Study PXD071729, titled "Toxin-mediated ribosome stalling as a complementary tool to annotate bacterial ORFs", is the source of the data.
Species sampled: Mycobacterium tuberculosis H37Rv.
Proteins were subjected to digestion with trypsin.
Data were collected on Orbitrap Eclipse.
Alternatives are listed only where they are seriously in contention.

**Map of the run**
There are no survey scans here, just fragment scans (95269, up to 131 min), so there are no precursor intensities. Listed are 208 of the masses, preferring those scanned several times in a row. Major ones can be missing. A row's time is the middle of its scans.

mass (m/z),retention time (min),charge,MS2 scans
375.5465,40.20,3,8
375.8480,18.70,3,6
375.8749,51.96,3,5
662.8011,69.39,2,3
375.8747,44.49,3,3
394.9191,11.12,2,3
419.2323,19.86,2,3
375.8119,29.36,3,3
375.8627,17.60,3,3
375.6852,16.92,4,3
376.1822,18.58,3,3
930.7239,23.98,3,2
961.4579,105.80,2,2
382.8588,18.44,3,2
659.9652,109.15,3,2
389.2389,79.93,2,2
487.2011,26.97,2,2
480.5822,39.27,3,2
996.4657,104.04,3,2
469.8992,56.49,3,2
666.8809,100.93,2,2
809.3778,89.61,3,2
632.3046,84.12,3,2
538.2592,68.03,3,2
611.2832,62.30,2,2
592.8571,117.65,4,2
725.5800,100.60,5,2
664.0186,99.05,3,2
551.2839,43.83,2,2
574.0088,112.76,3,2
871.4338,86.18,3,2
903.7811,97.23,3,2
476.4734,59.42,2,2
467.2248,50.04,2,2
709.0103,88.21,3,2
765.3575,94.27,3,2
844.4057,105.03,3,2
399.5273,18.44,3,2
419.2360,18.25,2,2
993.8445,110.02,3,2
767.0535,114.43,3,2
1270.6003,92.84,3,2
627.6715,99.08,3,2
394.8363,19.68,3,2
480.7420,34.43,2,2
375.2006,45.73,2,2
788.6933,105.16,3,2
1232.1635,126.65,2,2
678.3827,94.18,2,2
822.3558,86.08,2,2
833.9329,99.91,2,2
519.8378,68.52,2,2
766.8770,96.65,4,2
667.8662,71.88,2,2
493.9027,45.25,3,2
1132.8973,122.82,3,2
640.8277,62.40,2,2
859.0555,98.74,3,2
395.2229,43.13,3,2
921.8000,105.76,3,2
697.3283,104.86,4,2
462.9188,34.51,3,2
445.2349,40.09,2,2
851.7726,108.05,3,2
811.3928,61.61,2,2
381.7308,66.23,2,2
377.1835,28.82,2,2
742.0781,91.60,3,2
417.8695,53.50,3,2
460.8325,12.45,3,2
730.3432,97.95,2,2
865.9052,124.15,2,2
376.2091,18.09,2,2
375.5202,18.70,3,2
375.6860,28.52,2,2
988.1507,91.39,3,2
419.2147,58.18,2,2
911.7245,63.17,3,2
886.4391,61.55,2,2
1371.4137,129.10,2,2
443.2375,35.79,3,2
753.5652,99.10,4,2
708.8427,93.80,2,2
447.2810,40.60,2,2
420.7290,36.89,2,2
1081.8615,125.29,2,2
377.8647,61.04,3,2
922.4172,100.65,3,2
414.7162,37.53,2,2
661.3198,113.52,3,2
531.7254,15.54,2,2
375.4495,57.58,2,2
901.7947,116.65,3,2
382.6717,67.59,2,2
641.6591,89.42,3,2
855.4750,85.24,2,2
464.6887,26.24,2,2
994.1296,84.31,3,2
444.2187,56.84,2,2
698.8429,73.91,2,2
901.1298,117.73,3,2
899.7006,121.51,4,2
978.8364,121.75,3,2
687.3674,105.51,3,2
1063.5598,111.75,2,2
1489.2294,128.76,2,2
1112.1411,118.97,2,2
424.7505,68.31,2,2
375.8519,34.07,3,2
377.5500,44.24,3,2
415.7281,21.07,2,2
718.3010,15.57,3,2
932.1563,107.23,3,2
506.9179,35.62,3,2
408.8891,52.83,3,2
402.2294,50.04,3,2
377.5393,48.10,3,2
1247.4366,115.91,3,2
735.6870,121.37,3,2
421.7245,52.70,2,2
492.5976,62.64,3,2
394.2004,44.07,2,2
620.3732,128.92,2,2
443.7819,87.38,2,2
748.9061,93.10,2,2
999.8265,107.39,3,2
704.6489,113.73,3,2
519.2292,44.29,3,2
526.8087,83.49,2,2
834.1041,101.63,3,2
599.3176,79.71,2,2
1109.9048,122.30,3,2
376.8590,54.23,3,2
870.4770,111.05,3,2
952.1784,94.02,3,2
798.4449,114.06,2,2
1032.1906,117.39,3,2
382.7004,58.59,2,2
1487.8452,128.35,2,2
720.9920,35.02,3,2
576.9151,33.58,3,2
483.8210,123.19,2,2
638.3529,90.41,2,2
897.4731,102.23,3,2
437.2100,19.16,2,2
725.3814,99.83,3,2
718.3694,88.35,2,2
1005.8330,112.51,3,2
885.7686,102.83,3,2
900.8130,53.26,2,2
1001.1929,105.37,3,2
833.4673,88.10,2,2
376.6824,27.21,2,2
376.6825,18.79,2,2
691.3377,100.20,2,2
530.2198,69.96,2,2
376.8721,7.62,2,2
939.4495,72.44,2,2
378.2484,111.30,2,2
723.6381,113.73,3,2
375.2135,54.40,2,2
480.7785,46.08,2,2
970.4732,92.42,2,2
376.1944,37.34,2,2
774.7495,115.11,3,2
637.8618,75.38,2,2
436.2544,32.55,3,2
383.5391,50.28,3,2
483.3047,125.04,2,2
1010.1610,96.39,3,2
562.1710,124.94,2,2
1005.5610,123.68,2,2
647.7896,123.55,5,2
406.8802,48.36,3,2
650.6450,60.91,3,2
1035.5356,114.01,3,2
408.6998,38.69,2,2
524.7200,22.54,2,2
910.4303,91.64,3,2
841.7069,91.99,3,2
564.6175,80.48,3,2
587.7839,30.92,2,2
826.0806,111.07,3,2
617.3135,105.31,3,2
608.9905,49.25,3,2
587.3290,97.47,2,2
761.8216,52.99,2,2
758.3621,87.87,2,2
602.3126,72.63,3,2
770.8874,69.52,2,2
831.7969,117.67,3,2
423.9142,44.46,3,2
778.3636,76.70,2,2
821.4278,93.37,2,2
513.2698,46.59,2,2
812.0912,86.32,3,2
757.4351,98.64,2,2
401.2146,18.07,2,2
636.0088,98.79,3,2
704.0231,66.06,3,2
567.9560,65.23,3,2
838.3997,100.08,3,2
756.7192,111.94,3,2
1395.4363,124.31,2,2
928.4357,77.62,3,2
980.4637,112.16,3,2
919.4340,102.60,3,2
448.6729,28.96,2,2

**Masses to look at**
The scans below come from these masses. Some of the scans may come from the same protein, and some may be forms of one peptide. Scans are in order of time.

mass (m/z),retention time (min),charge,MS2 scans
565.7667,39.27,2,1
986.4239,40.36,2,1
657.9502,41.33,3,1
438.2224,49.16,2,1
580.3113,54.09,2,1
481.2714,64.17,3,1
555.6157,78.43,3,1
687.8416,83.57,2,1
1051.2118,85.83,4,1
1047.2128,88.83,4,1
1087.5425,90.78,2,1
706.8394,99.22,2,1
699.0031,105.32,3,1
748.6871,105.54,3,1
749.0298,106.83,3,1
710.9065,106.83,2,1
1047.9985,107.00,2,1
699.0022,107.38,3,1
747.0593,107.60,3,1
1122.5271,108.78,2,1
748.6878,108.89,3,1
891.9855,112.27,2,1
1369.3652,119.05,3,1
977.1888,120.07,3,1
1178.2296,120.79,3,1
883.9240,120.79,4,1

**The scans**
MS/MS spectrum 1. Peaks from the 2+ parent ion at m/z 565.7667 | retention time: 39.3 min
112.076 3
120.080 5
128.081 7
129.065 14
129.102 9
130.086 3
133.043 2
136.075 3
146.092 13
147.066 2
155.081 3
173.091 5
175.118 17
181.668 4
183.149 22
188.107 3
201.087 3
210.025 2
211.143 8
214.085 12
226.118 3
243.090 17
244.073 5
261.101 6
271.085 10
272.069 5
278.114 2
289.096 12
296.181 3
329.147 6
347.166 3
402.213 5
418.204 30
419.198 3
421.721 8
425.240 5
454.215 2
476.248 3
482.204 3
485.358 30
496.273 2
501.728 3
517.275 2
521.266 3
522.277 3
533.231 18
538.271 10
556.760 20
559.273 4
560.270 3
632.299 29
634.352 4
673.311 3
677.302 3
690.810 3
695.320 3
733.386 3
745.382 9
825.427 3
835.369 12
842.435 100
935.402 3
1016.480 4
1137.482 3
First choice: QC(+57.02)PIVDAGDR [firm, 99%]
Fragment matches:
  129.065 AG internal
  133.043 imm. C(cam)
  175.118 y(1)+
  183.149 PI-CO internal
  211.143 PI internal
  261.101 a(2)+
  271.085 b(2)-H2O+
  272.069 b(2)-NH3+
  289.096 b(2)+
  347.166 y(3)+
  418.204 y(4)+
  421.721 y(8)++
  425.240 PIVD internal
  482.204 b(4)-NH3+
  496.273 PIVDA internal
  533.231 y(5)+
  556.760 parent-H2O++
  632.299 y(6)+
  695.320 b(6)-H2O+
  745.382 y(7)+
  842.435 y(8)+

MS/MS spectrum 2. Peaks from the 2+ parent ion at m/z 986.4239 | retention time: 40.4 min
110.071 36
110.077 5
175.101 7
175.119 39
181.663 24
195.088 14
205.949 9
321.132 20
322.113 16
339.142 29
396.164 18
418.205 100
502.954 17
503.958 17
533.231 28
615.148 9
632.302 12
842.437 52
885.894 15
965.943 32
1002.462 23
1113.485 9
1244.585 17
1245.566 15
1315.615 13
Compared with scan 1, this peptide measures about 841.31 Da heavier. The peaks in common include that scan's y(1)+, y(4)+, y(5)+, y(6)+ and y(8)+.
First choice: SNHGTC(+57.02)ANQC(+57.02)PIVDAGDR [firm, 99%]
Fragment matches:
  110.071 imm. H
  175.119 y(1)+
  195.088 HG internal
  321.132 b(3)-H2O+
  322.113 b(3)-NH3+
  339.142 b(3)+
  396.164 b(4)+
  418.205 y(4)+
  533.231 y(5)+
  632.302 y(6)+
  842.437 y(8)+
  885.894 y(16)++
  1002.462 y(9)+
  1113.485 y(10)-NH3+
  1244.585 y(11)+
  1315.615 y(12)+

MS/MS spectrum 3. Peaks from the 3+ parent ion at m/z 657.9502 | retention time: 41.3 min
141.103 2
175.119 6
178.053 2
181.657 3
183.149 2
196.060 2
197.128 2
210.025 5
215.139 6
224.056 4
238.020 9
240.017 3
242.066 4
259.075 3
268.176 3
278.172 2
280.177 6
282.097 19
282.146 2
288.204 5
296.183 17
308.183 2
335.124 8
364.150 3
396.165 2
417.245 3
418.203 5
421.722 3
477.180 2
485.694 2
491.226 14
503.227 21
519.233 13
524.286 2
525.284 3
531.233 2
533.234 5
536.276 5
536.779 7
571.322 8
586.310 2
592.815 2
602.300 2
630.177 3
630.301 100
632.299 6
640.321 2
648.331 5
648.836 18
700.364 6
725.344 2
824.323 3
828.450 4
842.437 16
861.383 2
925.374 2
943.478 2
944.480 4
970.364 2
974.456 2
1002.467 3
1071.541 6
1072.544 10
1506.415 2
Same neutral mass as scan 2, at another charge. Recurring here: scan 2's b(4)+, y(1)+, y(4)+, y(5)+, y(6)+, y(8)+ and y(9)+.
First choice: SNHGTC(+57.02)ANQC(+57.02)PIVDAGDR [good, 90%]
Fragment matches:
  175.119 y(1)+
  396.165 b(4)+
  418.203 y(4)+
  421.722 y(8)++
  477.180 b(9)-NH3++
  485.694 b(9)++
  533.234 y(5)+
  632.299 y(6)+
  842.437 y(8)+
  1002.467 y(9)+
Probably co-isolated: EIGADKEGPELR (2+, m/z 657.34): y(2)+ 288.204, y(3)+ 417.245, y(5)+ 571.322, y(6)+ 700.364, y(10)+ 1071.541

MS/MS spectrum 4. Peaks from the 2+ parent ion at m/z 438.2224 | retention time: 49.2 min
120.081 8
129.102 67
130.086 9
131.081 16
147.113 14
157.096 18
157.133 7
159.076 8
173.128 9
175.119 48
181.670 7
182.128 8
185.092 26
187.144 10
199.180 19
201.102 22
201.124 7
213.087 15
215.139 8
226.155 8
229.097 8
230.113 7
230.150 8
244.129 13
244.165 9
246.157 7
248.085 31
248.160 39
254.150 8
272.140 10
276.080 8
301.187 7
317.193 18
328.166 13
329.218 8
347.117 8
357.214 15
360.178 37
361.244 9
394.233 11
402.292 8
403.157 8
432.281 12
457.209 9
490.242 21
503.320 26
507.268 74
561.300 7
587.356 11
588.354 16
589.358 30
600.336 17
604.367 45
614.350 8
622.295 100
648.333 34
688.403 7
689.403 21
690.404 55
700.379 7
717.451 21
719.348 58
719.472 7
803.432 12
First choice: GVPDW(+3.99)AAR [good, 90%]
Fragment matches:
  129.102 a(2)+
  157.096 b(2)+
  175.119 y(1)+
  226.155 a(3)+
  246.157 y(2)+
  254.150 b(3)+
  317.193 y(3)+
  360.178 y(6)++
  490.242 y(4)-NH3+
  507.268 y(4)+
  622.295 y(5)+
  719.348 y(6)+

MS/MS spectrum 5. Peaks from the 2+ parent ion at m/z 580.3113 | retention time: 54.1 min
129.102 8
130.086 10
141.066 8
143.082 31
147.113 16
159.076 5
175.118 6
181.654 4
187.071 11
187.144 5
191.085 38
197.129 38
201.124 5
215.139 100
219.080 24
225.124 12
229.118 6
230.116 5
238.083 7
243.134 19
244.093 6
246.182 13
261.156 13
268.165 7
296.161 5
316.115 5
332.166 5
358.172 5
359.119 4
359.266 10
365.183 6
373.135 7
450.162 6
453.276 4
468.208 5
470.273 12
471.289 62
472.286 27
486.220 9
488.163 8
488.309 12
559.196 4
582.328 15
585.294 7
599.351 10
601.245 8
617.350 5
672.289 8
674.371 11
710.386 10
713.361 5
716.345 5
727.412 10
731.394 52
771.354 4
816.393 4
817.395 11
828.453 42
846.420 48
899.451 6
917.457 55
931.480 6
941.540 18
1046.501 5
First choice: SMITQQPLGGK [firm, 99%]
Fragment matches:
  129.102 y(1)-H2O+
  130.086 y(1)-NH3+
  147.113 y(1)+
  191.085 a(2)+
  219.080 b(2)+
  261.156 y(3)+
  268.165 PLG internal
  332.166 b(3)+
  358.172 TQQ internal
  471.289 y(5)+
  582.328 y(6)-NH3+
  599.351 y(6)+
  710.386 y(7)-NH3+
  727.412 y(7)+
  828.453 y(8)+
  899.451 b(8)+
  941.540 y(9)+

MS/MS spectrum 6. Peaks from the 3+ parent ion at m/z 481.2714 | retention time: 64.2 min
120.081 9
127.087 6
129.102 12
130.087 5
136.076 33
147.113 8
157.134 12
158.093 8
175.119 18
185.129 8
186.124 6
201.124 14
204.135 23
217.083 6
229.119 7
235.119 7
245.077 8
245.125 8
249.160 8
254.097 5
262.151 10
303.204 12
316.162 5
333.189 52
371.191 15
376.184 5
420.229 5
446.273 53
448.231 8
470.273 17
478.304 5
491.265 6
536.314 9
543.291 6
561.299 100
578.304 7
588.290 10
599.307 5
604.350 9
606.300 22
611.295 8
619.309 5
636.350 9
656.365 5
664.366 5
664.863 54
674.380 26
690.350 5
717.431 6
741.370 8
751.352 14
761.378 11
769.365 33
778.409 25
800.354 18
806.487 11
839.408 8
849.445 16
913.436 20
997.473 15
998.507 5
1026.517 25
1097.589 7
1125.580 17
First choice: IGAEVRDGDILVGK [firm, 99%]
Fragment matches:
  129.102 y(1)-H2O+
  130.087 y(1)-NH3+
  147.113 y(1)+
  186.124 y(2)-H2O+
  204.135 y(2)+
  303.204 y(3)+
  371.191 b(4)+
  536.314 y(10)++
  561.299 b(11)-H2O++
  636.350 y(12)++
  664.863 y(13)++
  913.436 b(9)+
  1026.517 b(10)+
Probably co-isolated: GTPHGGVYLDIASR (3+, m/z 481.58): y(1)+ 175.119, y(2)+ 262.151, y(3)+ 333.189, y(4)+ 446.273, b(7)+ 606.300, y(6)+ 674.380, b(8)+ 769.365, b(10)+ 997.473

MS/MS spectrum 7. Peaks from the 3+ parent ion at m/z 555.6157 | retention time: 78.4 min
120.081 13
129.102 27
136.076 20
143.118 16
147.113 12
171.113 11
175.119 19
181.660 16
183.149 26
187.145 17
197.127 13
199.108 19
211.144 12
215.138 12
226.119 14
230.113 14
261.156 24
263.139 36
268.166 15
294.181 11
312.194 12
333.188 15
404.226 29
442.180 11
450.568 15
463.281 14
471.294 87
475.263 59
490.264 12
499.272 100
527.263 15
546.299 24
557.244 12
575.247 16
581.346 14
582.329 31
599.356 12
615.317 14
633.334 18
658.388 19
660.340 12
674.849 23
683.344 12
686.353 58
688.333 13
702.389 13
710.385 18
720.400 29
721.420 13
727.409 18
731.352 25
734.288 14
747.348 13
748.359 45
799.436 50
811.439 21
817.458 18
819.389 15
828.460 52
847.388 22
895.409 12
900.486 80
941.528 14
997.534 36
Compared with scan 5, this peptide measures about 505.22 Da heavier. Shared peaks include scan 5's y(1)+, y(3)+, y(5)+, y(6)+, y(7)+ and y(8)+.
First choice: STGPYSMITQQPLGGK [good, 90%]
Fragment matches:
  129.102 y(1)-H2O+
  136.076 imm. Y
  147.113 y(1)+
  261.156 y(3)+
  268.166 PLG internal
  471.294 y(5)+
  575.247 b(6)-H2O+
  582.329 y(6)-NH3+
  599.356 y(6)+
  710.385 y(7)-NH3+
  727.409 y(7)+
  811.439 y(8)-NH3+
  828.460 y(8)+
Probably co-isolated: GILLHADPVDSAAATGR (3+, m/z 555.30): b(2)+ 171.113, y(1)+ 175.119, y(3)+ 333.188, y(4)+ 404.226, y(5)+ 475.263, y(6)+ 546.299, y(7)+ 633.334, b(7)+ 720.400, y(8)+ 748.359, b(8)+ 817.458

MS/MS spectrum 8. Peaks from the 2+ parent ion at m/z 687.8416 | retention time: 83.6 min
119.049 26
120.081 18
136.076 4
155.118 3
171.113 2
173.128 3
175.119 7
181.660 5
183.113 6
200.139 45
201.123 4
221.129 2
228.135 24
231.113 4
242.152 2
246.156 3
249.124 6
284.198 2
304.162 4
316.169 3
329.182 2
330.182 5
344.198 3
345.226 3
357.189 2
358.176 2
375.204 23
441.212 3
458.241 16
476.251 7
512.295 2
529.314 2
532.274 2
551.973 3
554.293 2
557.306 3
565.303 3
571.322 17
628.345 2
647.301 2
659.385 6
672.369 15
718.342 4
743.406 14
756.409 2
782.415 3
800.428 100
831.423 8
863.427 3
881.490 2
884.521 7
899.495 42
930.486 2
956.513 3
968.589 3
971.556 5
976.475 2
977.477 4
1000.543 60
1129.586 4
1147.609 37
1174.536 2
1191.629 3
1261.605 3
First choice: ISDEVLADLDER [good, 90%]
Fragment matches:
  173.128 a(2)+
  175.119 y(1)+
  183.113 b(2)-H2O+
  201.123 b(2)+
  304.162 y(2)+
  532.274 y(4)+
  647.301 y(5)+
  718.342 y(6)+
  831.423 y(7)+
  930.486 y(8)+
  1261.605 y(11)+

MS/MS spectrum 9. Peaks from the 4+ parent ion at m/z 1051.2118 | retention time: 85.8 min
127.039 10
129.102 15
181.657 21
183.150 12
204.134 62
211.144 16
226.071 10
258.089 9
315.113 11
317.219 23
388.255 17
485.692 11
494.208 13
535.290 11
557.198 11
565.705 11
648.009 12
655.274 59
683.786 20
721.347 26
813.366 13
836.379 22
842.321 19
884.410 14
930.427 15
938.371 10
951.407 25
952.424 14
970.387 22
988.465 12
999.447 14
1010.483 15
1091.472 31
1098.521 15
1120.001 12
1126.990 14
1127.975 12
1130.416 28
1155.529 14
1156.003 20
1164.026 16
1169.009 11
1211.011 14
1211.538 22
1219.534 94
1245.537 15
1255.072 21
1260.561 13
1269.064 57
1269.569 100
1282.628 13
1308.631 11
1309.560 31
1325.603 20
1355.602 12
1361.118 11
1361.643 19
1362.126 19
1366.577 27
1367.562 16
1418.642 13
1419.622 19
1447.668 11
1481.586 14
First choice: SNHGTC(+57.02)ANQC(+57.02)PIVDAGDRVEAGQVIADGPC(+57.02)TDDGEM(+15.99)ALGK [firm, 99%]
Fragment matches:
  129.102 y(1)-H2O+
  183.150 PI-CO internal
  204.134 y(2)+
  211.144 PI internal
  258.089 C(+57.02)P internal
  315.113 GPC(+57.02) internal
  317.219 y(3)+
  388.255 y(4)+
  485.692 b(9)++
  535.290 y(5)+
  557.198 b(10)-NH3++
  565.705 b(10)++
  655.274 y(12)++
  683.786 y(13)++
  721.347 y(7)+
  813.366 b(23)+++
  836.379 y(8)+
  842.321 b(8)+
  951.407 y(9)+
  970.387 b(9)+
  1091.472 b(20)++
  1126.990 b(21)++
  1130.416 b(10)+
  1211.011 b(23)-NH3++
  1219.534 b(23)++
  1245.537 y(12)-CH4SO+
  1260.561 y(24)++
  1269.064 b(24)++
  1269.569 y(36)+++
  1309.560 y(12)+
  1325.603 b(25)++
  1361.118 b(26)++
  1366.577 y(13)+
  1418.642 b(27)++
  1481.586 y(14)+

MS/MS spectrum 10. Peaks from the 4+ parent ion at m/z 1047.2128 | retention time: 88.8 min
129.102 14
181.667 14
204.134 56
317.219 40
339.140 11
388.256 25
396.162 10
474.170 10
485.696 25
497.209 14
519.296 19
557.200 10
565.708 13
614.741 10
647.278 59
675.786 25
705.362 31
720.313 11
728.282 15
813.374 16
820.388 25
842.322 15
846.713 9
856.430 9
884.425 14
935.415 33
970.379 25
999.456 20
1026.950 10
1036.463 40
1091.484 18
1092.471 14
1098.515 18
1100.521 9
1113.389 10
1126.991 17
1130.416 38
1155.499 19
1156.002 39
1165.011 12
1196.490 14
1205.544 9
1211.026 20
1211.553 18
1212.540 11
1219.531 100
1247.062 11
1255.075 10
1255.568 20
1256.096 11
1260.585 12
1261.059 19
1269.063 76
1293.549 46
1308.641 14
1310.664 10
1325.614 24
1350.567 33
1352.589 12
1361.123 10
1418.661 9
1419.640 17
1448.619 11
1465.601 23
Relative to scan 9, the neutral mass is about 16.00 Da lighter. Shared peaks include that scan's b(23)++, b(24)++, b(25)++, b(26)++, b(27)++, y(2)+, y(3)+ and y(4)+. Moved by the same mass: scan 9's y(5)+ to 519.296, y(7)+ to 705.362, y(8)+ to 820.388, y(9)+ to 935.415, y(12)+ to 1293.549.
First choice: SNHGTC(+57.02)ANQC(+57.02)PIVDAGDRVEAGQVIADGPC(+57.02)TDDGEMALGK [firm, 99%]
Fragment matches:
  129.102 y(1)-H2O+
  204.134 y(2)+
  317.219 y(3)+
  339.140 b(3)+
  388.256 y(4)+
  396.162 b(4)+
  485.696 b(9)++
  497.209 b(5)+
  519.296 y(5)+
  557.200 b(10)-NH3++
  565.708 b(10)++
  647.278 y(12)++
  675.786 y(13)++
  705.362 y(7)+
  720.313 b(13)++
  728.282 b(7)+
  820.388 y(8)+
  842.322 b(8)+
  935.415 y(9)+
  970.379 b(9)+
  1026.950 b(19)++
  1036.463 y(10)+
  1091.484 b(20)++
  1113.389 b(10)-NH3+
  1126.991 b(21)++
  1130.416 b(10)+
  1155.499 b(22)++
  1156.002 b(22)++ iso1
  1196.490 y(11)+
  1211.026 b(23)-NH3++
  1219.531 b(23)++
  1269.063 b(24)++
  1293.549 y(12)+
  1325.614 b(25)++
  1350.567 y(13)+
  1361.123 b(26)++
  1418.661 b(27)++
  1465.601 y(14)+

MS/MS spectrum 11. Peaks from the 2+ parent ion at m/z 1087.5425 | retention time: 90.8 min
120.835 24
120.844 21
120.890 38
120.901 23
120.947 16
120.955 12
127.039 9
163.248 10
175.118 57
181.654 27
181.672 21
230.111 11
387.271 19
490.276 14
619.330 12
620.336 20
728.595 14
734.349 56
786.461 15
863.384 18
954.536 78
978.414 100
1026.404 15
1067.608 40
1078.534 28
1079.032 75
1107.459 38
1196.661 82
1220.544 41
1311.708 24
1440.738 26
First choice: VFSREDEDELPAGVNELVR [firm, 99%]
Fragment matches:
  175.118 y(1)+
  387.271 y(3)+
  490.276 b(4)+
  619.330 b(5)+
  734.349 b(6)+
  786.461 y(7)+
  863.384 b(7)+
  954.536 y(9)+
  978.414 b(8)+
  1067.608 y(10)+
  1078.534 parent-H2O++
  1079.032 parent-NH3++
  1107.459 b(9)+
  1196.661 y(11)+
  1220.544 b(10)+
  1311.708 y(12)+
  1440.738 y(13)+

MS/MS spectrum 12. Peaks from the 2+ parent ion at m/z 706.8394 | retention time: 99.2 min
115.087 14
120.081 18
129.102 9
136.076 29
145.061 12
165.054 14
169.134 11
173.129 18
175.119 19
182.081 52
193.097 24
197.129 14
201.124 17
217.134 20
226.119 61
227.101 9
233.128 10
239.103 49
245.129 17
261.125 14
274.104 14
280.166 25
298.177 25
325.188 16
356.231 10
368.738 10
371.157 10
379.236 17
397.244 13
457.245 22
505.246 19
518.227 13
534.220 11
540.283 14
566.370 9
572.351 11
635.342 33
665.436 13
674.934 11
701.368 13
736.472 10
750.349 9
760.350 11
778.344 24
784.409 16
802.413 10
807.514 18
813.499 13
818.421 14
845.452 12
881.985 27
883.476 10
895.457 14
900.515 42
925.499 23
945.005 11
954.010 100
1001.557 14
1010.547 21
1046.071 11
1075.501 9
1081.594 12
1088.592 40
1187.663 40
First choice: SGEPFPYPVTVGY [firm, 99%]
Fragment matches:
  120.081 imm. F
  136.076 imm. Y
  145.061 b(2)+
  182.081 y(1)+
  239.103 y(2)+
  274.104 b(3)+
  280.166 PVT-H2O internal
  298.177 PVT internal
  371.157 b(4)+
  397.244 PVTV internal
  457.245 PYPV internal
  505.246 PFPY internal
  518.227 b(5)+
  635.342 y(6)+
  701.368 PFPYPV internal
  750.349 a(7)+
  778.344 b(7)+
  895.457 y(8)+
  1075.501 b(10)+

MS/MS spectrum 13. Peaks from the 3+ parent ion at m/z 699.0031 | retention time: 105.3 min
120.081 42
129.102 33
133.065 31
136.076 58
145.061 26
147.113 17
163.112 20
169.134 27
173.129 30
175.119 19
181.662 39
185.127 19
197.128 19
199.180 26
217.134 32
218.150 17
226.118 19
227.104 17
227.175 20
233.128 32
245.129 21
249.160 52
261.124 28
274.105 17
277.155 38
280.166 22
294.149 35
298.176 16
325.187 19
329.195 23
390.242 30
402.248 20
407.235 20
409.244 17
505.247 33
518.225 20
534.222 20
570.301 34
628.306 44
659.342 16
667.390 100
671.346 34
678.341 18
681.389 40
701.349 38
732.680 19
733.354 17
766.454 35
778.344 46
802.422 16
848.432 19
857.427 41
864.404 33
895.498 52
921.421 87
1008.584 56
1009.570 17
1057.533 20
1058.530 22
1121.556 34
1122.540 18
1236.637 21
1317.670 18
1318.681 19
Against scan 12, this peptide measures about 682.32 Da heavier. Recurring here: that scan's b(2)+, b(3)+, b(5)+ and b(7)+. Moved by the same mass: scan 12's y(1)+ to 864.404 (y(6)+ here), y(2)+ to 921.421 (y(7)+ here), y(6)+ to 1317.670 (y(11)+ here).
First choice: SGEPFPYPVTVGYMYIM(+15.99)K [firm, 99%]
Fragment matches:
  120.081 imm. F
  129.102 y(1)-H2O+
  136.076 imm. Y
  145.061 b(2)+
  147.113 y(1)+
  274.105 b(3)+
  280.166 PVT-H2O internal
  294.149 y(2)+
  298.176 PVT internal
  407.235 y(3)+
  505.247 PFPY internal
  518.225 b(5)+
  570.301 y(4)+
  659.342 y(11)++
  701.349 y(5)+
  778.344 b(7)+
  857.427 y(7)-CH4SO+
  864.404 y(6)+
  921.421 y(7)+
  1121.556 y(9)+
  1317.670 y(11)+
  1318.681 y(11)+ iso1

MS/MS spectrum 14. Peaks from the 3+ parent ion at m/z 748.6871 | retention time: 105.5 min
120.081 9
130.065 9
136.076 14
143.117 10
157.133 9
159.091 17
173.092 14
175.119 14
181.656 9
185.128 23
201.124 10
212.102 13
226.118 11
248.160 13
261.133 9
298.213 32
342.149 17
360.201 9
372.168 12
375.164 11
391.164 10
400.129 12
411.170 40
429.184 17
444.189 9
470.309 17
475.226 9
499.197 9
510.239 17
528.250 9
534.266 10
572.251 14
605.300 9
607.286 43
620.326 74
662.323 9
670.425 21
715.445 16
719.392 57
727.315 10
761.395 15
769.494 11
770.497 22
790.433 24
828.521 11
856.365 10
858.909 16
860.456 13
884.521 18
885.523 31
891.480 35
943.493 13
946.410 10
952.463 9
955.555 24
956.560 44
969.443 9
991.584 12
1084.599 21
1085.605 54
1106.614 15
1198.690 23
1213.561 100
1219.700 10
First choice: (-17.03)-QMVSVATAM(+15.99)IPFLEHDDANR [firm, 99%]
Fragment matches:
  120.081 imm. F
  175.119 y(1)+
  342.149 b(3)+
  360.201 y(3)+
  391.164 ATAM(+15.99) internal
  411.170 b(4)-H2O+
  429.184 b(4)+
  475.226 y(4)+
  510.239 b(5)-H2O+
  528.250 b(5)+
  572.251 y(5)-H2O+
  607.286 y(10)++
  727.315 y(6)+
  856.365 y(7)+
  858.909 y(15)++
  969.443 y(8)+
  1213.561 y(10)+
Probably co-isolated: LALLEADVSLPVVR (2+, m/z 747.95): b(2)+ 185.128, b(3)+ 298.213, y(4)+ 470.309, y(6)+ 670.425, y(7)+ 769.494, y(8)+ 884.521, y(9)+ 955.555, y(10)+ 1084.599

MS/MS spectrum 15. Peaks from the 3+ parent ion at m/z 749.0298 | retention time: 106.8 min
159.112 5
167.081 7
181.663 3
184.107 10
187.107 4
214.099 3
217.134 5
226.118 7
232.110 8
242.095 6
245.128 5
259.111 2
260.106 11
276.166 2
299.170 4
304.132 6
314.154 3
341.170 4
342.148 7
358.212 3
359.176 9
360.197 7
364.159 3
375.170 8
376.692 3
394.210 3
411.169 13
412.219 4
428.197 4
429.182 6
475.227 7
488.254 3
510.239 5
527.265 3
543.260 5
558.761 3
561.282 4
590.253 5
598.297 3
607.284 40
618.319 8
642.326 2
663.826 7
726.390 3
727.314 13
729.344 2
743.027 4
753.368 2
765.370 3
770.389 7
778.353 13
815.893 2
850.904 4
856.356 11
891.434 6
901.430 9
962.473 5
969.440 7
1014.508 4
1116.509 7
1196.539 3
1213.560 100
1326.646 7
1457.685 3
Against scan 14, this peptide measures about 1.03 Da heavier. The peaks in common include scan 14's y(3)+, y(4)+, y(6)+, y(7)+, y(8)+, y(10)+ and y(10)++.
First choice: QMVSVATAMIPFLEHDDANR [firm, 99%]
Fragment matches:
  159.112 VS-CO internal
  187.107 VS internal
  217.134 PF-CO internal
  232.110 a(2)+
  242.095 b(2)-H2O+
  245.128 PF internal
  260.106 b(2)+
  304.132 TAM internal
  342.148 b(3)-NH3+
  358.212 IPF internal
  359.176 b(3)+
  360.197 y(3)+
  364.159 y(6)++
  375.170 ATAM internal
  428.197 b(4)-H2O+
  429.182 b(4)-NH3+
  475.227 y(4)+
  527.265 b(5)-H2O+
  558.761 y(9)++
  590.253 y(5)+
  598.297 b(6)-H2O+
  607.284 y(10)++
  663.826 y(11)++
  727.314 y(6)+
  729.344 y(12)++
  743.027 parent-H2O+++
  770.389 b(8)-H2O+
  850.904 y(15)++
  856.356 y(7)+
  891.434 y(16)-H2O++
  901.430 b(9)-H2O+
  969.440 y(8)+
  1014.508 b(10)-H2O+
  1116.509 y(9)+
  1196.539 y(10)-NH3+
  1213.560 y(10)+
  1326.646 y(11)+
  1457.685 y(12)+
Probably co-isolated: AWQQIVLGEADAAIC(+57.02)GGVETR (3+, m/z 748.71): y(2)+ 276.166, y(6)+ 618.319, b(6)+ 726.390, y(7)+ 778.353, y(9)+ 962.473

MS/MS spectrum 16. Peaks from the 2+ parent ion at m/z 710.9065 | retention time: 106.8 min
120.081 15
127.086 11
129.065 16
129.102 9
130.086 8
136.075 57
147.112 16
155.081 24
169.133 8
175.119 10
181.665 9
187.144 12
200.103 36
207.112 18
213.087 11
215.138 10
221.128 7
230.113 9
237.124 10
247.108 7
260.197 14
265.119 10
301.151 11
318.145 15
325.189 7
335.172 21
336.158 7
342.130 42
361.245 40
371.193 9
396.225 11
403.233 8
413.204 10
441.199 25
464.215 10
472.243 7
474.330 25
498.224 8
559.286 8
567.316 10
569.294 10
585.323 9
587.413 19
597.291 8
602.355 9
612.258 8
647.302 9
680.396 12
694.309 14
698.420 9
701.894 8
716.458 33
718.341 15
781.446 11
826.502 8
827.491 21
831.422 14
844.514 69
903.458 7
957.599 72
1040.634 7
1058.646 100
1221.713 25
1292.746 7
First choice: GAAYTLQELLTIK [firm, 99%]
Fragment matches:
  129.065 b(2)+
  129.102 y(1)-H2O+
  130.086 y(1)-NH3+
  136.075 imm. Y
  147.112 y(1)+
  187.144 TL-CO internal
  200.103 b(3)+
  215.138 TL internal
  237.124 YT-CO internal
  247.108 YT-H2O internal
  260.197 y(2)+
  265.119 YT internal
  318.145 AYT-H2O internal
  336.158 AYT internal
  361.245 y(3)+
  371.193 LQE internal
  464.215 b(5)+
  472.243 TLQE internal
  474.330 y(4)+
  559.286 b(6)-H2O+
  587.413 y(5)+
  602.355 y(10)-H2O++
  701.894 parent-H2O++
  716.458 y(6)+
  826.502 y(7)-H2O+
  827.491 y(7)-NH3+
  844.514 y(7)+
  957.599 y(8)+
  1040.634 y(9)-H2O+
  1058.646 y(9)+
  1221.713 y(10)+
  1292.746 y(11)+

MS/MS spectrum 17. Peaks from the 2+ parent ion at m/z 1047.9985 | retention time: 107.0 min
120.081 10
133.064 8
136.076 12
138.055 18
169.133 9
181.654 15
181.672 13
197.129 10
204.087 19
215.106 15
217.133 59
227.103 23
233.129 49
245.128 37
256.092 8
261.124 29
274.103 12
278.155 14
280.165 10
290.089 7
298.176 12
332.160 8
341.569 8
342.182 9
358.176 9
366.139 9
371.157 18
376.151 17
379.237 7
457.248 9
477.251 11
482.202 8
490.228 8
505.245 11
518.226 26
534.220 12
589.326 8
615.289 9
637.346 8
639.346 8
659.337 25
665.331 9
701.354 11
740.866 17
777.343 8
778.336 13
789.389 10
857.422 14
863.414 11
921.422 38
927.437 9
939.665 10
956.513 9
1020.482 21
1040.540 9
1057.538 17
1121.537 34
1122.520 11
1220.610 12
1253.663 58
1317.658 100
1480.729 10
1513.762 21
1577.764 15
Same neutral mass as scan 13, at another charge, but 2 min later. A modification may sit on another residue here, which would move the fragments between the two sites. The peaks in common include that scan's b(3)+, b(5)+, b(7)+, y(7)+, y(9)+, y(11)+ and y(11)++.
First choice: SGEPFPYPVTVGYM(+15.99)YIMK [good, 95%]
Fragment matches:
  120.081 imm. F
  136.076 imm. Y
  169.133 PV-CO internal
  197.129 PV internal
  217.133 PF-CO internal
  227.103 EP internal
  245.128 PF internal
  256.092 b(3)-H2O+
  261.124 y(2)-NH3+
  274.103 b(3)+
  278.155 y(2)+
  280.165 PVT-H2O internal
  298.176 PVT internal
  342.182 PFP internal
  358.176 PYP internal
  371.157 b(4)+
  457.248 PYPV internal
  490.228 a(5)+
  505.245 PFPY internal
  518.226 b(5)+
  615.289 b(6)+
  659.337 y(11)++
  740.866 y(12)++
  778.336 b(7)+
  789.389 y(13)++
  857.422 y(7)-CH4SO+
  921.422 y(7)+
  1020.482 y(8)+
  1057.538 y(9)-CH4SO+
  1121.537 y(9)+
  1220.610 y(10)+
  1253.663 y(11)-CH4SO+
  1317.658 y(11)+
  1480.729 y(12)+
  1577.764 y(13)+

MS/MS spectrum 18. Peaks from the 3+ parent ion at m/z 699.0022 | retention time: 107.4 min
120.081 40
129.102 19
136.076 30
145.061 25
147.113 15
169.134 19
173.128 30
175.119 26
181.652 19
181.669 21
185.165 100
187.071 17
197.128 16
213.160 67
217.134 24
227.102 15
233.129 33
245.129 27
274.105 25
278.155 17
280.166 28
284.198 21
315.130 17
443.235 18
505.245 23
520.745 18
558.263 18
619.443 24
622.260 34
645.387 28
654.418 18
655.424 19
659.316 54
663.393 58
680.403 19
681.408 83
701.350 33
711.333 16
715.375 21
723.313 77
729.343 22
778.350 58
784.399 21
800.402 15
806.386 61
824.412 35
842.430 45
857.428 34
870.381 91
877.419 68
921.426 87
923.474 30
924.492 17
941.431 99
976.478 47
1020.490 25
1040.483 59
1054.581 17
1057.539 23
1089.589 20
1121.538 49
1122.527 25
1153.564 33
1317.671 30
The same neutral mass as scan 17, in a different charge state and at about the same time. Shared peaks include scan 17's b(3)+, b(7)+, y(2)+, y(7)+, y(8)+, y(9)+ and y(11)+.
First choice: SGEPFPYPVTVGYM(+15.99)YIMK [good, 95%]
Fragment matches:
  120.081 imm. F
  129.102 y(1)-H2O+
  136.076 imm. Y
  145.061 b(2)+
  147.113 y(1)+
  274.105 b(3)+
  278.155 y(2)+
  701.350 y(5)+
  778.350 b(7)+
  800.402 y(6)-CH4SO+
  857.428 y(7)-CH4SO+
  921.426 y(7)+
  1020.490 y(8)+
  1057.539 y(9)-CH4SO+
  1121.538 y(9)+
  1317.671 y(11)+
Probably co-isolated: LVAAGDVDTVIVAFTDM(+15.99)QGR (3+, m/z 698.69): y(1)+ 175.119, b(2)+ 213.160, b(3)+ 284.198, y(5)+ 622.260, y(6)+ 723.313, b(9)+ 842.430, y(7)+ 870.381, y(9)+ 1040.483, b(11)+ 1054.581, y(10)+ 1153.564

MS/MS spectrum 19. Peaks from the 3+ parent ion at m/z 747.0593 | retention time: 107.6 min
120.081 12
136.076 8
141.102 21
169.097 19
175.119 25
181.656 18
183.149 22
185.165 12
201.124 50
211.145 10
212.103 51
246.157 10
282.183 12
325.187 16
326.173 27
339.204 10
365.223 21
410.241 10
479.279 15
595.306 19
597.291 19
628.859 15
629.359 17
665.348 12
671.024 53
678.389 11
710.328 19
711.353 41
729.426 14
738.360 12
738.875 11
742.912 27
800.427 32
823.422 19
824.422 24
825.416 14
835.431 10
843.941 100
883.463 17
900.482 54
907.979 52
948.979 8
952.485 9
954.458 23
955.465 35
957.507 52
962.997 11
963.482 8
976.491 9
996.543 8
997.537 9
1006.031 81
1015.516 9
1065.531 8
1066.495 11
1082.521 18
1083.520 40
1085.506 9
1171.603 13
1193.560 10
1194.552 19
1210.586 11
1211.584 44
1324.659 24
First choice: DIPNISDEVLADLDERGIVR [firm, 99%]
Fragment matches:
  175.119 y(1)+
  201.124 a(2)+
  325.187 IPN internal
  326.173 b(3)+
  365.223 y(6)++
  479.279 y(8)++
  628.859 y(11)++
  629.359 y(11)++ iso1
  671.024 y(18)+++
  678.389 y(12)++
  742.912 y(13)++
  800.427 y(14)++
  835.431 y(15)-NH3++
  843.941 y(15)++
  900.482 y(16)++
  957.507 y(17)++
  1006.031 y(18)++
Probably co-isolated: APIQQMIDFMAAR (2+, m/z 746.38): b(2)+ 169.097, y(2)+ 246.157, b(3)+ 282.183, b(4)+ 410.241, y(5)+ 595.306, y(6)+ 710.328, y(7)+ 823.422, y(8)+ 954.458, y(9)+ 1082.521

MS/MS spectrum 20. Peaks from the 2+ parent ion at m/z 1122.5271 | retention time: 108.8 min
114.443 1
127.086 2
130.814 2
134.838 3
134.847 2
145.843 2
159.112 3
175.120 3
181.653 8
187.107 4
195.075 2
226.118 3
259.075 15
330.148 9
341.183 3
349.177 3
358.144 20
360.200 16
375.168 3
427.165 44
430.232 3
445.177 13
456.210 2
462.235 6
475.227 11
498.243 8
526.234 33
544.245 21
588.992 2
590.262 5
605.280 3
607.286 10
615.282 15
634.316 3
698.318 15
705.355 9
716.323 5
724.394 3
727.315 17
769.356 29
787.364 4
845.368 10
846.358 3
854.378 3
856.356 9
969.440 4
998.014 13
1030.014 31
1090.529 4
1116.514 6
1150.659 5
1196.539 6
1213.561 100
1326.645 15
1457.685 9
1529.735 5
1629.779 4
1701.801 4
The same neutral mass as scan 14, at another charge, but 3 min later. A modification may sit on another residue here, which would move the fragments between the two sites. Shared peaks include scan 14's y(1)+, y(3)+, y(4)+, y(6)+, y(7)+, y(8)+, y(10)+ and y(10)++.
First choice: (-17.03)-QM(+15.99)VSVATAMIPFLEHDDANR [firm, 99%]
Fragment matches:
  159.112 VS-CO internal
  175.120 y(1)+
  187.107 VS internal
  195.075 b(2)-CH4SO+
  259.075 b(2)+
  330.148 a(3)+
  358.144 b(3)+
  360.200 y(3)+
  375.168 ATAM internal
  427.165 b(4)-H2O+
  445.177 b(4)+
  475.227 y(4)+
  526.234 b(5)-H2O+
  544.245 b(5)+
  607.286 y(10)++
  615.282 b(6)+
  698.318 b(7)-H2O+
  716.323 b(7)+
  727.315 y(6)+
  769.356 b(8)-H2O+
  787.364 b(8)+
  856.356 y(7)+
  969.440 y(8)+
  1090.529 parent-CH4SO++
  1116.514 y(9)+
  1196.539 y(10)-NH3+
  1213.561 y(10)+
  1326.645 y(11)+
  1457.685 y(12)+
  1629.779 y(14)+

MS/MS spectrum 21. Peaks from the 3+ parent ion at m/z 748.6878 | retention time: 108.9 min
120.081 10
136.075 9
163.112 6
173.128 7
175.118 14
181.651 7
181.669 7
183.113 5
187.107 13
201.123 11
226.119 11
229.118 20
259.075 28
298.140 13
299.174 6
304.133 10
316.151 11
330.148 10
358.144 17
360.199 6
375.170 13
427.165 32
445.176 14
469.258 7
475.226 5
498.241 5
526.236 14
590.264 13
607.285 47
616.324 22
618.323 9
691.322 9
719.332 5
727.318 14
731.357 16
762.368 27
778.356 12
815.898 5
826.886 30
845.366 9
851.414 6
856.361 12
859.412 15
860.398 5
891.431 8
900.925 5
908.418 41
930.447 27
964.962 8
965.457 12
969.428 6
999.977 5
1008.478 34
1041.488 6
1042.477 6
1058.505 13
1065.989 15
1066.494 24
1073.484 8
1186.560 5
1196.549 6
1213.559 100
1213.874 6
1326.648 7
Same neutral mass as scan 20, in a different charge state and at about the same time. Shared peaks include that scan's y(3)+, y(4)+, y(6)+, y(7)+, y(8)+, y(10)+, y(10)++ and y(11)+.
First choice: (-17.03)-QM(+15.99)VSVATAMIPFLEHDDANR [firm, 99%]
Fragment matches:
  120.081 imm. F
  175.118 y(1)+
  187.107 VS internal
  259.075 b(2)+
  304.133 TAM internal
  330.148 a(3)+
  358.144 b(3)+
  360.199 y(3)+
  375.170 ATAM internal
  427.165 b(4)-H2O+
  445.176 b(4)+
  475.226 y(4)+
  526.236 b(5)-H2O+
  607.285 y(10)++
  727.318 y(6)+
  856.361 y(7)+
  891.431 y(16)-H2O++
  969.428 y(8)+
  1058.505 y(19)-NH3++
  1196.549 y(10)-NH3+
  1213.559 y(10)+
  1326.648 y(11)+

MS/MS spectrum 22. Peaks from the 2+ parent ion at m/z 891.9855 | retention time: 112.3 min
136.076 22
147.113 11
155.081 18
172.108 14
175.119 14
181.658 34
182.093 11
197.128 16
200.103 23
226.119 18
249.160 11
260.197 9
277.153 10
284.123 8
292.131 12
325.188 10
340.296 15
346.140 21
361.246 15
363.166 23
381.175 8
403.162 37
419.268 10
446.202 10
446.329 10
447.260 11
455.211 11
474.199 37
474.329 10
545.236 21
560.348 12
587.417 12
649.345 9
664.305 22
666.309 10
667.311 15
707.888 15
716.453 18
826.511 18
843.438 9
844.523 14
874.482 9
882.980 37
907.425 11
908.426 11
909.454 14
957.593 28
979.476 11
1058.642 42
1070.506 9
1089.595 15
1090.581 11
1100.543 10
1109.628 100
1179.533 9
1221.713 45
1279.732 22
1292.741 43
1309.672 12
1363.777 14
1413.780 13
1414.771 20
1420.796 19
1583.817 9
Relative to scan 16, the neutral mass is about 362.16 Da heavier. Shared peaks include scan 16's y(4)+, y(5)+, y(6)+, y(7)+, y(8)+, y(9)+, y(10)+ and y(11)+.
First choice: QAYGAAYTLQELLTIK [firm, 99%]
Fragment matches:
  136.076 imm. Y
  147.113 y(1)+
  172.108 a(2)+
  182.093 b(2)-H2O+
  200.103 b(2)+
  260.197 y(2)+
  292.131 AYG internal
  346.140 b(3)-NH3+
  361.246 y(3)+
  363.166 b(3)+
  403.162 b(4)-NH3+
  474.199 b(5)-NH3+
  474.329 y(4)+
  545.236 b(6)-NH3+
  587.417 y(5)+
  716.453 y(6)+
  826.511 y(7)-H2O+
  844.523 y(7)+
  882.980 parent-H2O++
  957.593 y(8)+
  1058.642 y(9)+
  1179.533 b(11)-NH3+
  1221.713 y(10)+
  1292.741 y(11)+
  1363.777 y(12)+
  1420.796 y(13)+

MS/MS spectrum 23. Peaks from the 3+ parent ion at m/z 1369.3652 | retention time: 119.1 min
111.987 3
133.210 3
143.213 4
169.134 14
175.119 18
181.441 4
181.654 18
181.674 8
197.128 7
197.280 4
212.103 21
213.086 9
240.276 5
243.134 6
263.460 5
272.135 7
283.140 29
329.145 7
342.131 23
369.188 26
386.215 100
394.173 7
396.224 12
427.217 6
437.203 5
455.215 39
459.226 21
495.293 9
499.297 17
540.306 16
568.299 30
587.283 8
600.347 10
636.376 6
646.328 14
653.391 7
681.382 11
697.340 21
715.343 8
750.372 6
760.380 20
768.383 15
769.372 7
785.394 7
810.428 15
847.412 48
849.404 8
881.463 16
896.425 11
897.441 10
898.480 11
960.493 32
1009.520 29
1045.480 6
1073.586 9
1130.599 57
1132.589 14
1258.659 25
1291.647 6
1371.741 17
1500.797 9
First choice: LPDELLEAQPNAIVSTPVFDGAQEAELQGLLSC(+57.02)TLPNR [firm, 99%]
Fragment matches:
  169.134 PV-CO internal
  175.119 y(1)+
  197.128 PV internal
  212.103 PN internal
  213.086 PD internal
  243.134 EL internal
  272.135 y(2)-NH3+
  283.140 PNA internal
  329.145 EAQ internal
  342.131 PDE internal
  369.188 y(3)-NH3+
  386.215 y(3)+
  396.224 PNAI internal
  427.217 a(4)+
  437.203 b(4)-H2O+
  455.215 b(4)+
  459.226 PVFD internal
  495.293 PNAIV internal
  499.297 y(4)+
  540.306 a(5)+
  568.299 b(5)+
  587.283 PVFDGA internal
  600.347 y(5)+
  653.391 a(6)+
  681.382 b(6)+
  697.340 PDELLE internal
  760.380 y(6)+
  810.428 b(7)+
  847.412 y(7)+
  881.463 b(8)+
  960.493 y(8)+
  1009.520 b(9)+
  1073.586 y(9)+
  1130.599 y(10)+
  1258.659 y(11)+
  1291.647 b(12)+
  1371.741 y(12)+
  1500.797 y(13)+

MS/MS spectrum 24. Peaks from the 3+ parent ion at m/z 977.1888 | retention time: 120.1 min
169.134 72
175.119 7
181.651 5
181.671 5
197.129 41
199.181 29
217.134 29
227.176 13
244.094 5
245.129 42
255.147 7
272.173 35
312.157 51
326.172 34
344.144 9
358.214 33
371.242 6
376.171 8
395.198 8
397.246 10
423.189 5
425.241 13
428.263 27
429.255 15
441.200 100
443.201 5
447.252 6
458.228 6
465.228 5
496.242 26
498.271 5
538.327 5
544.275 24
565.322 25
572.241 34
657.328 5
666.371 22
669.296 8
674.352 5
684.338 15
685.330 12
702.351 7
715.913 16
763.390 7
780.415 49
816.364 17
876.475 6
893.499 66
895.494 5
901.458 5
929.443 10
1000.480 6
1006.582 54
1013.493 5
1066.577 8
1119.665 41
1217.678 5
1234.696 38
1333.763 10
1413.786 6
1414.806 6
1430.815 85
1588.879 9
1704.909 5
First choice: ILPVEDMPFLADGTPVDIILNTHGVPR [firm, 99%]
Fragment matches:
  169.134 PV-CO internal
  175.119 y(1)+
  197.129 PV internal
  199.181 a(2)+
  217.134 PF-CO internal
  227.176 b(2)+
  244.094 ADG internal
  245.129 PF internal
  255.147 y(2)-NH3+
  272.173 y(2)+
  312.157 PVD internal
  326.172 PVE internal
  344.144 VED internal
  358.214 PFL internal
  371.242 y(3)+
  376.171 MPF internal
  425.241 PVDI internal
  428.263 y(4)+
  441.200 PVED internal
  447.252 y(8)++
  538.327 PVDII internal
  544.275 PFLAD internal
  565.322 y(5)+
  572.241 PVEDM internal
  666.371 y(6)+
  669.296 PVEDMP internal
  715.913 y(13)++
  763.390 y(7)-NH3+
  780.415 y(7)+
  876.475 y(8)-NH3+
  893.499 y(8)+
  1006.582 y(9)+
  1066.577 y(20)++
  1119.665 y(10)+
  1217.678 y(11)-NH3+
  1234.696 y(11)+
  1333.763 y(12)+
  1413.786 y(13)-NH3+
  1430.815 y(13)+
  1588.879 y(15)+

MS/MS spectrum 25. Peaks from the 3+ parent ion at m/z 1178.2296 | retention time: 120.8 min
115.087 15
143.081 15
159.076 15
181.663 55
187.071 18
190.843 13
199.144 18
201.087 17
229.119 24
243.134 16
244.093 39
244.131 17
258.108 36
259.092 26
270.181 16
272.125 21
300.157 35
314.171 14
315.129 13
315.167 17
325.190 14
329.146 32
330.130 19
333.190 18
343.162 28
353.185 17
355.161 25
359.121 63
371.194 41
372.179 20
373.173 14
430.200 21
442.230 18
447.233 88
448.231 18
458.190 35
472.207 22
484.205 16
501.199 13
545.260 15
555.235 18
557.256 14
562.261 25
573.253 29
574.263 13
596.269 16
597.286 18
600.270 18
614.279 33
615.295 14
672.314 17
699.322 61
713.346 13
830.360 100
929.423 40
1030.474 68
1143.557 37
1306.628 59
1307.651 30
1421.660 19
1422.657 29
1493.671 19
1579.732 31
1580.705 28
First choice: AAIDAGDVVVAEESGVIEEVSADYITVMHDNGTR [good, 90%]
Fragment matches:
  115.087 a(2)+
  143.081 b(2)+
  159.076 SA internal
  187.071 DA internal
  199.144 VV internal
  201.087 AE internal
  229.119 ID internal
  243.134 IE internal
  244.093 DAG internal
  244.131 SGV internal
  259.092 EE internal
  270.181 VVA internal
  272.125 GDV internal
  300.157 AID internal
  314.171 DVV internal
  330.130 AEE internal
  333.190 y(3)+
  343.162 AGDV internal
  353.185 b(4)-H2O+
  359.121 DAGD internal
  371.194 b(4)+
  372.179 IEE internal
  373.173 ESGV internal
  430.200 y(4)-NH3+
  442.230 b(5)+
  447.233 y(4)+
  562.261 y(5)+
  596.269 b(7)-H2O+
  614.279 b(7)+
  699.322 y(6)+
  713.346 b(8)+
  830.360 y(7)+
  929.423 y(8)+
  1030.474 y(9)+
  1143.557 y(10)+
  1306.628 y(11)+
  1421.660 y(12)+
  1422.657 y(12)+ iso1
  1579.732 y(14)+

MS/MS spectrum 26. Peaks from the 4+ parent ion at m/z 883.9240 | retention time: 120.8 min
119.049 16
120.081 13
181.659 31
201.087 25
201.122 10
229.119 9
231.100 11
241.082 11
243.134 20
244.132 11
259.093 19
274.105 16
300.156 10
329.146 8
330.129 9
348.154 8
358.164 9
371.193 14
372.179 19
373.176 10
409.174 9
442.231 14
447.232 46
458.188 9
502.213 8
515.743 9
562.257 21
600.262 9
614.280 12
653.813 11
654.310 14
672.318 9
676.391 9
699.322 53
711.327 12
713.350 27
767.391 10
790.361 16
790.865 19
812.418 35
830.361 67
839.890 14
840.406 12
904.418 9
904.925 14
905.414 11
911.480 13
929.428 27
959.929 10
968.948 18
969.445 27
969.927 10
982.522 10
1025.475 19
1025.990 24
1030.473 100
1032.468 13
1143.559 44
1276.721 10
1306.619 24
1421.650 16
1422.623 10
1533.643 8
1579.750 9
Same neutral mass as scan 25, in a different charge state and at about the same time. The peaks in common include scan 25's y(5)+, y(6)+, y(7)+, y(8)+, y(9)+, y(10)+, y(11)+ and y(12)+.
First choice: AAIDAGDVVVAEESGVIEEVSADYITVMHDNGTR [firm, 99%]
Fragment matches:
  201.087 AE internal
  201.122 TV internal
  229.119 ID internal
  231.100 EE-CO internal
  241.082 EE-H2O internal
  243.134 IE internal
  259.093 EE internal
  274.105 ESG internal
  300.156 AID internal
  330.129 AEE internal
  358.164 EEV internal
  371.193 b(4)+
  372.179 IEE internal
  442.231 b(5)+
  447.232 y(4)+
  515.743 y(9)++
  562.257 y(5)+
  614.280 b(7)+
  653.813 y(11)++
  654.310 y(11)++ iso1
  699.322 y(6)+
  711.327 y(12)++
  713.350 b(8)+
  790.361 y(14)++
  790.865 y(14)++ iso1
  812.418 b(9)+
  830.361 y(7)+
  839.890 y(15)++
  904.418 y(16)++
  904.925 y(16)++ iso1
  911.480 b(10)+
  929.428 y(8)+
  959.929 y(17)-H2O++
  968.948 y(17)++
  969.445 y(17)++ iso1
  982.522 b(11)+
  1025.475 y(18)++
  1030.473 y(9)+
  1143.559 y(10)+
  1306.619 y(11)+
  1421.650 y(12)+

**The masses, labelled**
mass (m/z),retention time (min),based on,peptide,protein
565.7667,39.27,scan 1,QC(+57.02)PIVDAGDR,rpoB
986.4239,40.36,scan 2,SNHGTC(+57.02)ANQC(+57.02)PIVDAGDR,rpoB
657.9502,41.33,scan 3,SNHGTC(+57.02)ANQC(+57.02)PIVDAGDR,rpoB
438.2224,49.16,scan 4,GVPDW(+3.99)AAR,rpoB
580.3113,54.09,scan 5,SMITQQPLGGK,rpoB
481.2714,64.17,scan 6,IGAEVRDGDILVGK,rpoB
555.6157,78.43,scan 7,STGPYSMITQQPLGGK,rpoB
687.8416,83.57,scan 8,ISDEVLADLDER,rpoB
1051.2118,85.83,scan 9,SNHGTC(+57.02)ANQC(+57.02)PIVDAGDRVEAGQVIADGPC(+57.02)TDDGEM(+15.99)ALGK,rpoB
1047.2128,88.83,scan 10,SNHGTC(+57.02)ANQC(+57.02)PIVDAGDRVEAGQVIADGPC(+57.02)TDDGEMALGK,rpoB
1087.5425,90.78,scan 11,VFSREDEDELPAGVNELVR,rpoB
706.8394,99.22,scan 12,SGEPFPYPVTVGY,rpoB
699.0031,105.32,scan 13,SGEPFPYPVTVGYMYIM(+15.99)K,rpoB
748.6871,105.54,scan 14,(-17.03)-QMVSVATAM(+15.99)IPFLEHDDANR,rpoB
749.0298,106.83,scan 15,QMVSVATAMIPFLEHDDANR,rpoB
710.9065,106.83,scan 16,GAAYTLQELLTIK,rpoB
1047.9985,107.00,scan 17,SGEPFPYPVTVGYM(+15.99)YIMK,rpoB
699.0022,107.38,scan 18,SGEPFPYPVTVGYM(+15.99)YIMK,rpoB
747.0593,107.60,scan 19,DIPNISDEVLADLDERGIVR,rpoB
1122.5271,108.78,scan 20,(-17.03)-QM(+15.99)VSVATAMIPFLEHDDANR,rpoB
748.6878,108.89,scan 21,(-17.03)-QM(+15.99)VSVATAMIPFLEHDDANR,rpoB
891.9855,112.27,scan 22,QAYGAAYTLQELLTIK,rpoB
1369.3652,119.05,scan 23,LPDELLEAQPNAIVSTPVFDGAQEAELQGLLSC(+57.02)TLPNR,rpoB
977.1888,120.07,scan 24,ILPVEDMPFLADGTPVDIILNTHGVPR,rpoB
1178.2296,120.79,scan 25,AAIDAGDVVVAEESGVIEEVSADYITVMHDNGTR,rpoB
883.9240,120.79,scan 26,AAIDAGDVVVAEESGVIEEVSADYITVMHDNGTR,rpoB

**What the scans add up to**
- Scans 1, 2, 3, 4, 5, 6, 7, 8, 9, 10, 11, 12, 13, 14, 15, 16, 17, 18, 19, 20, 21, 22, 23, 24, 25 and 26: 18 peptides of DNA-directed RNA polymerase subunit beta (rpoB, P9WGY9). These scans cover residues 585-604, 634-667, 678-717, 772-805, 852-870, 898-924, 951-996, 1015-1032, 1045-1060 and 1077-1092 of its 1178 residues.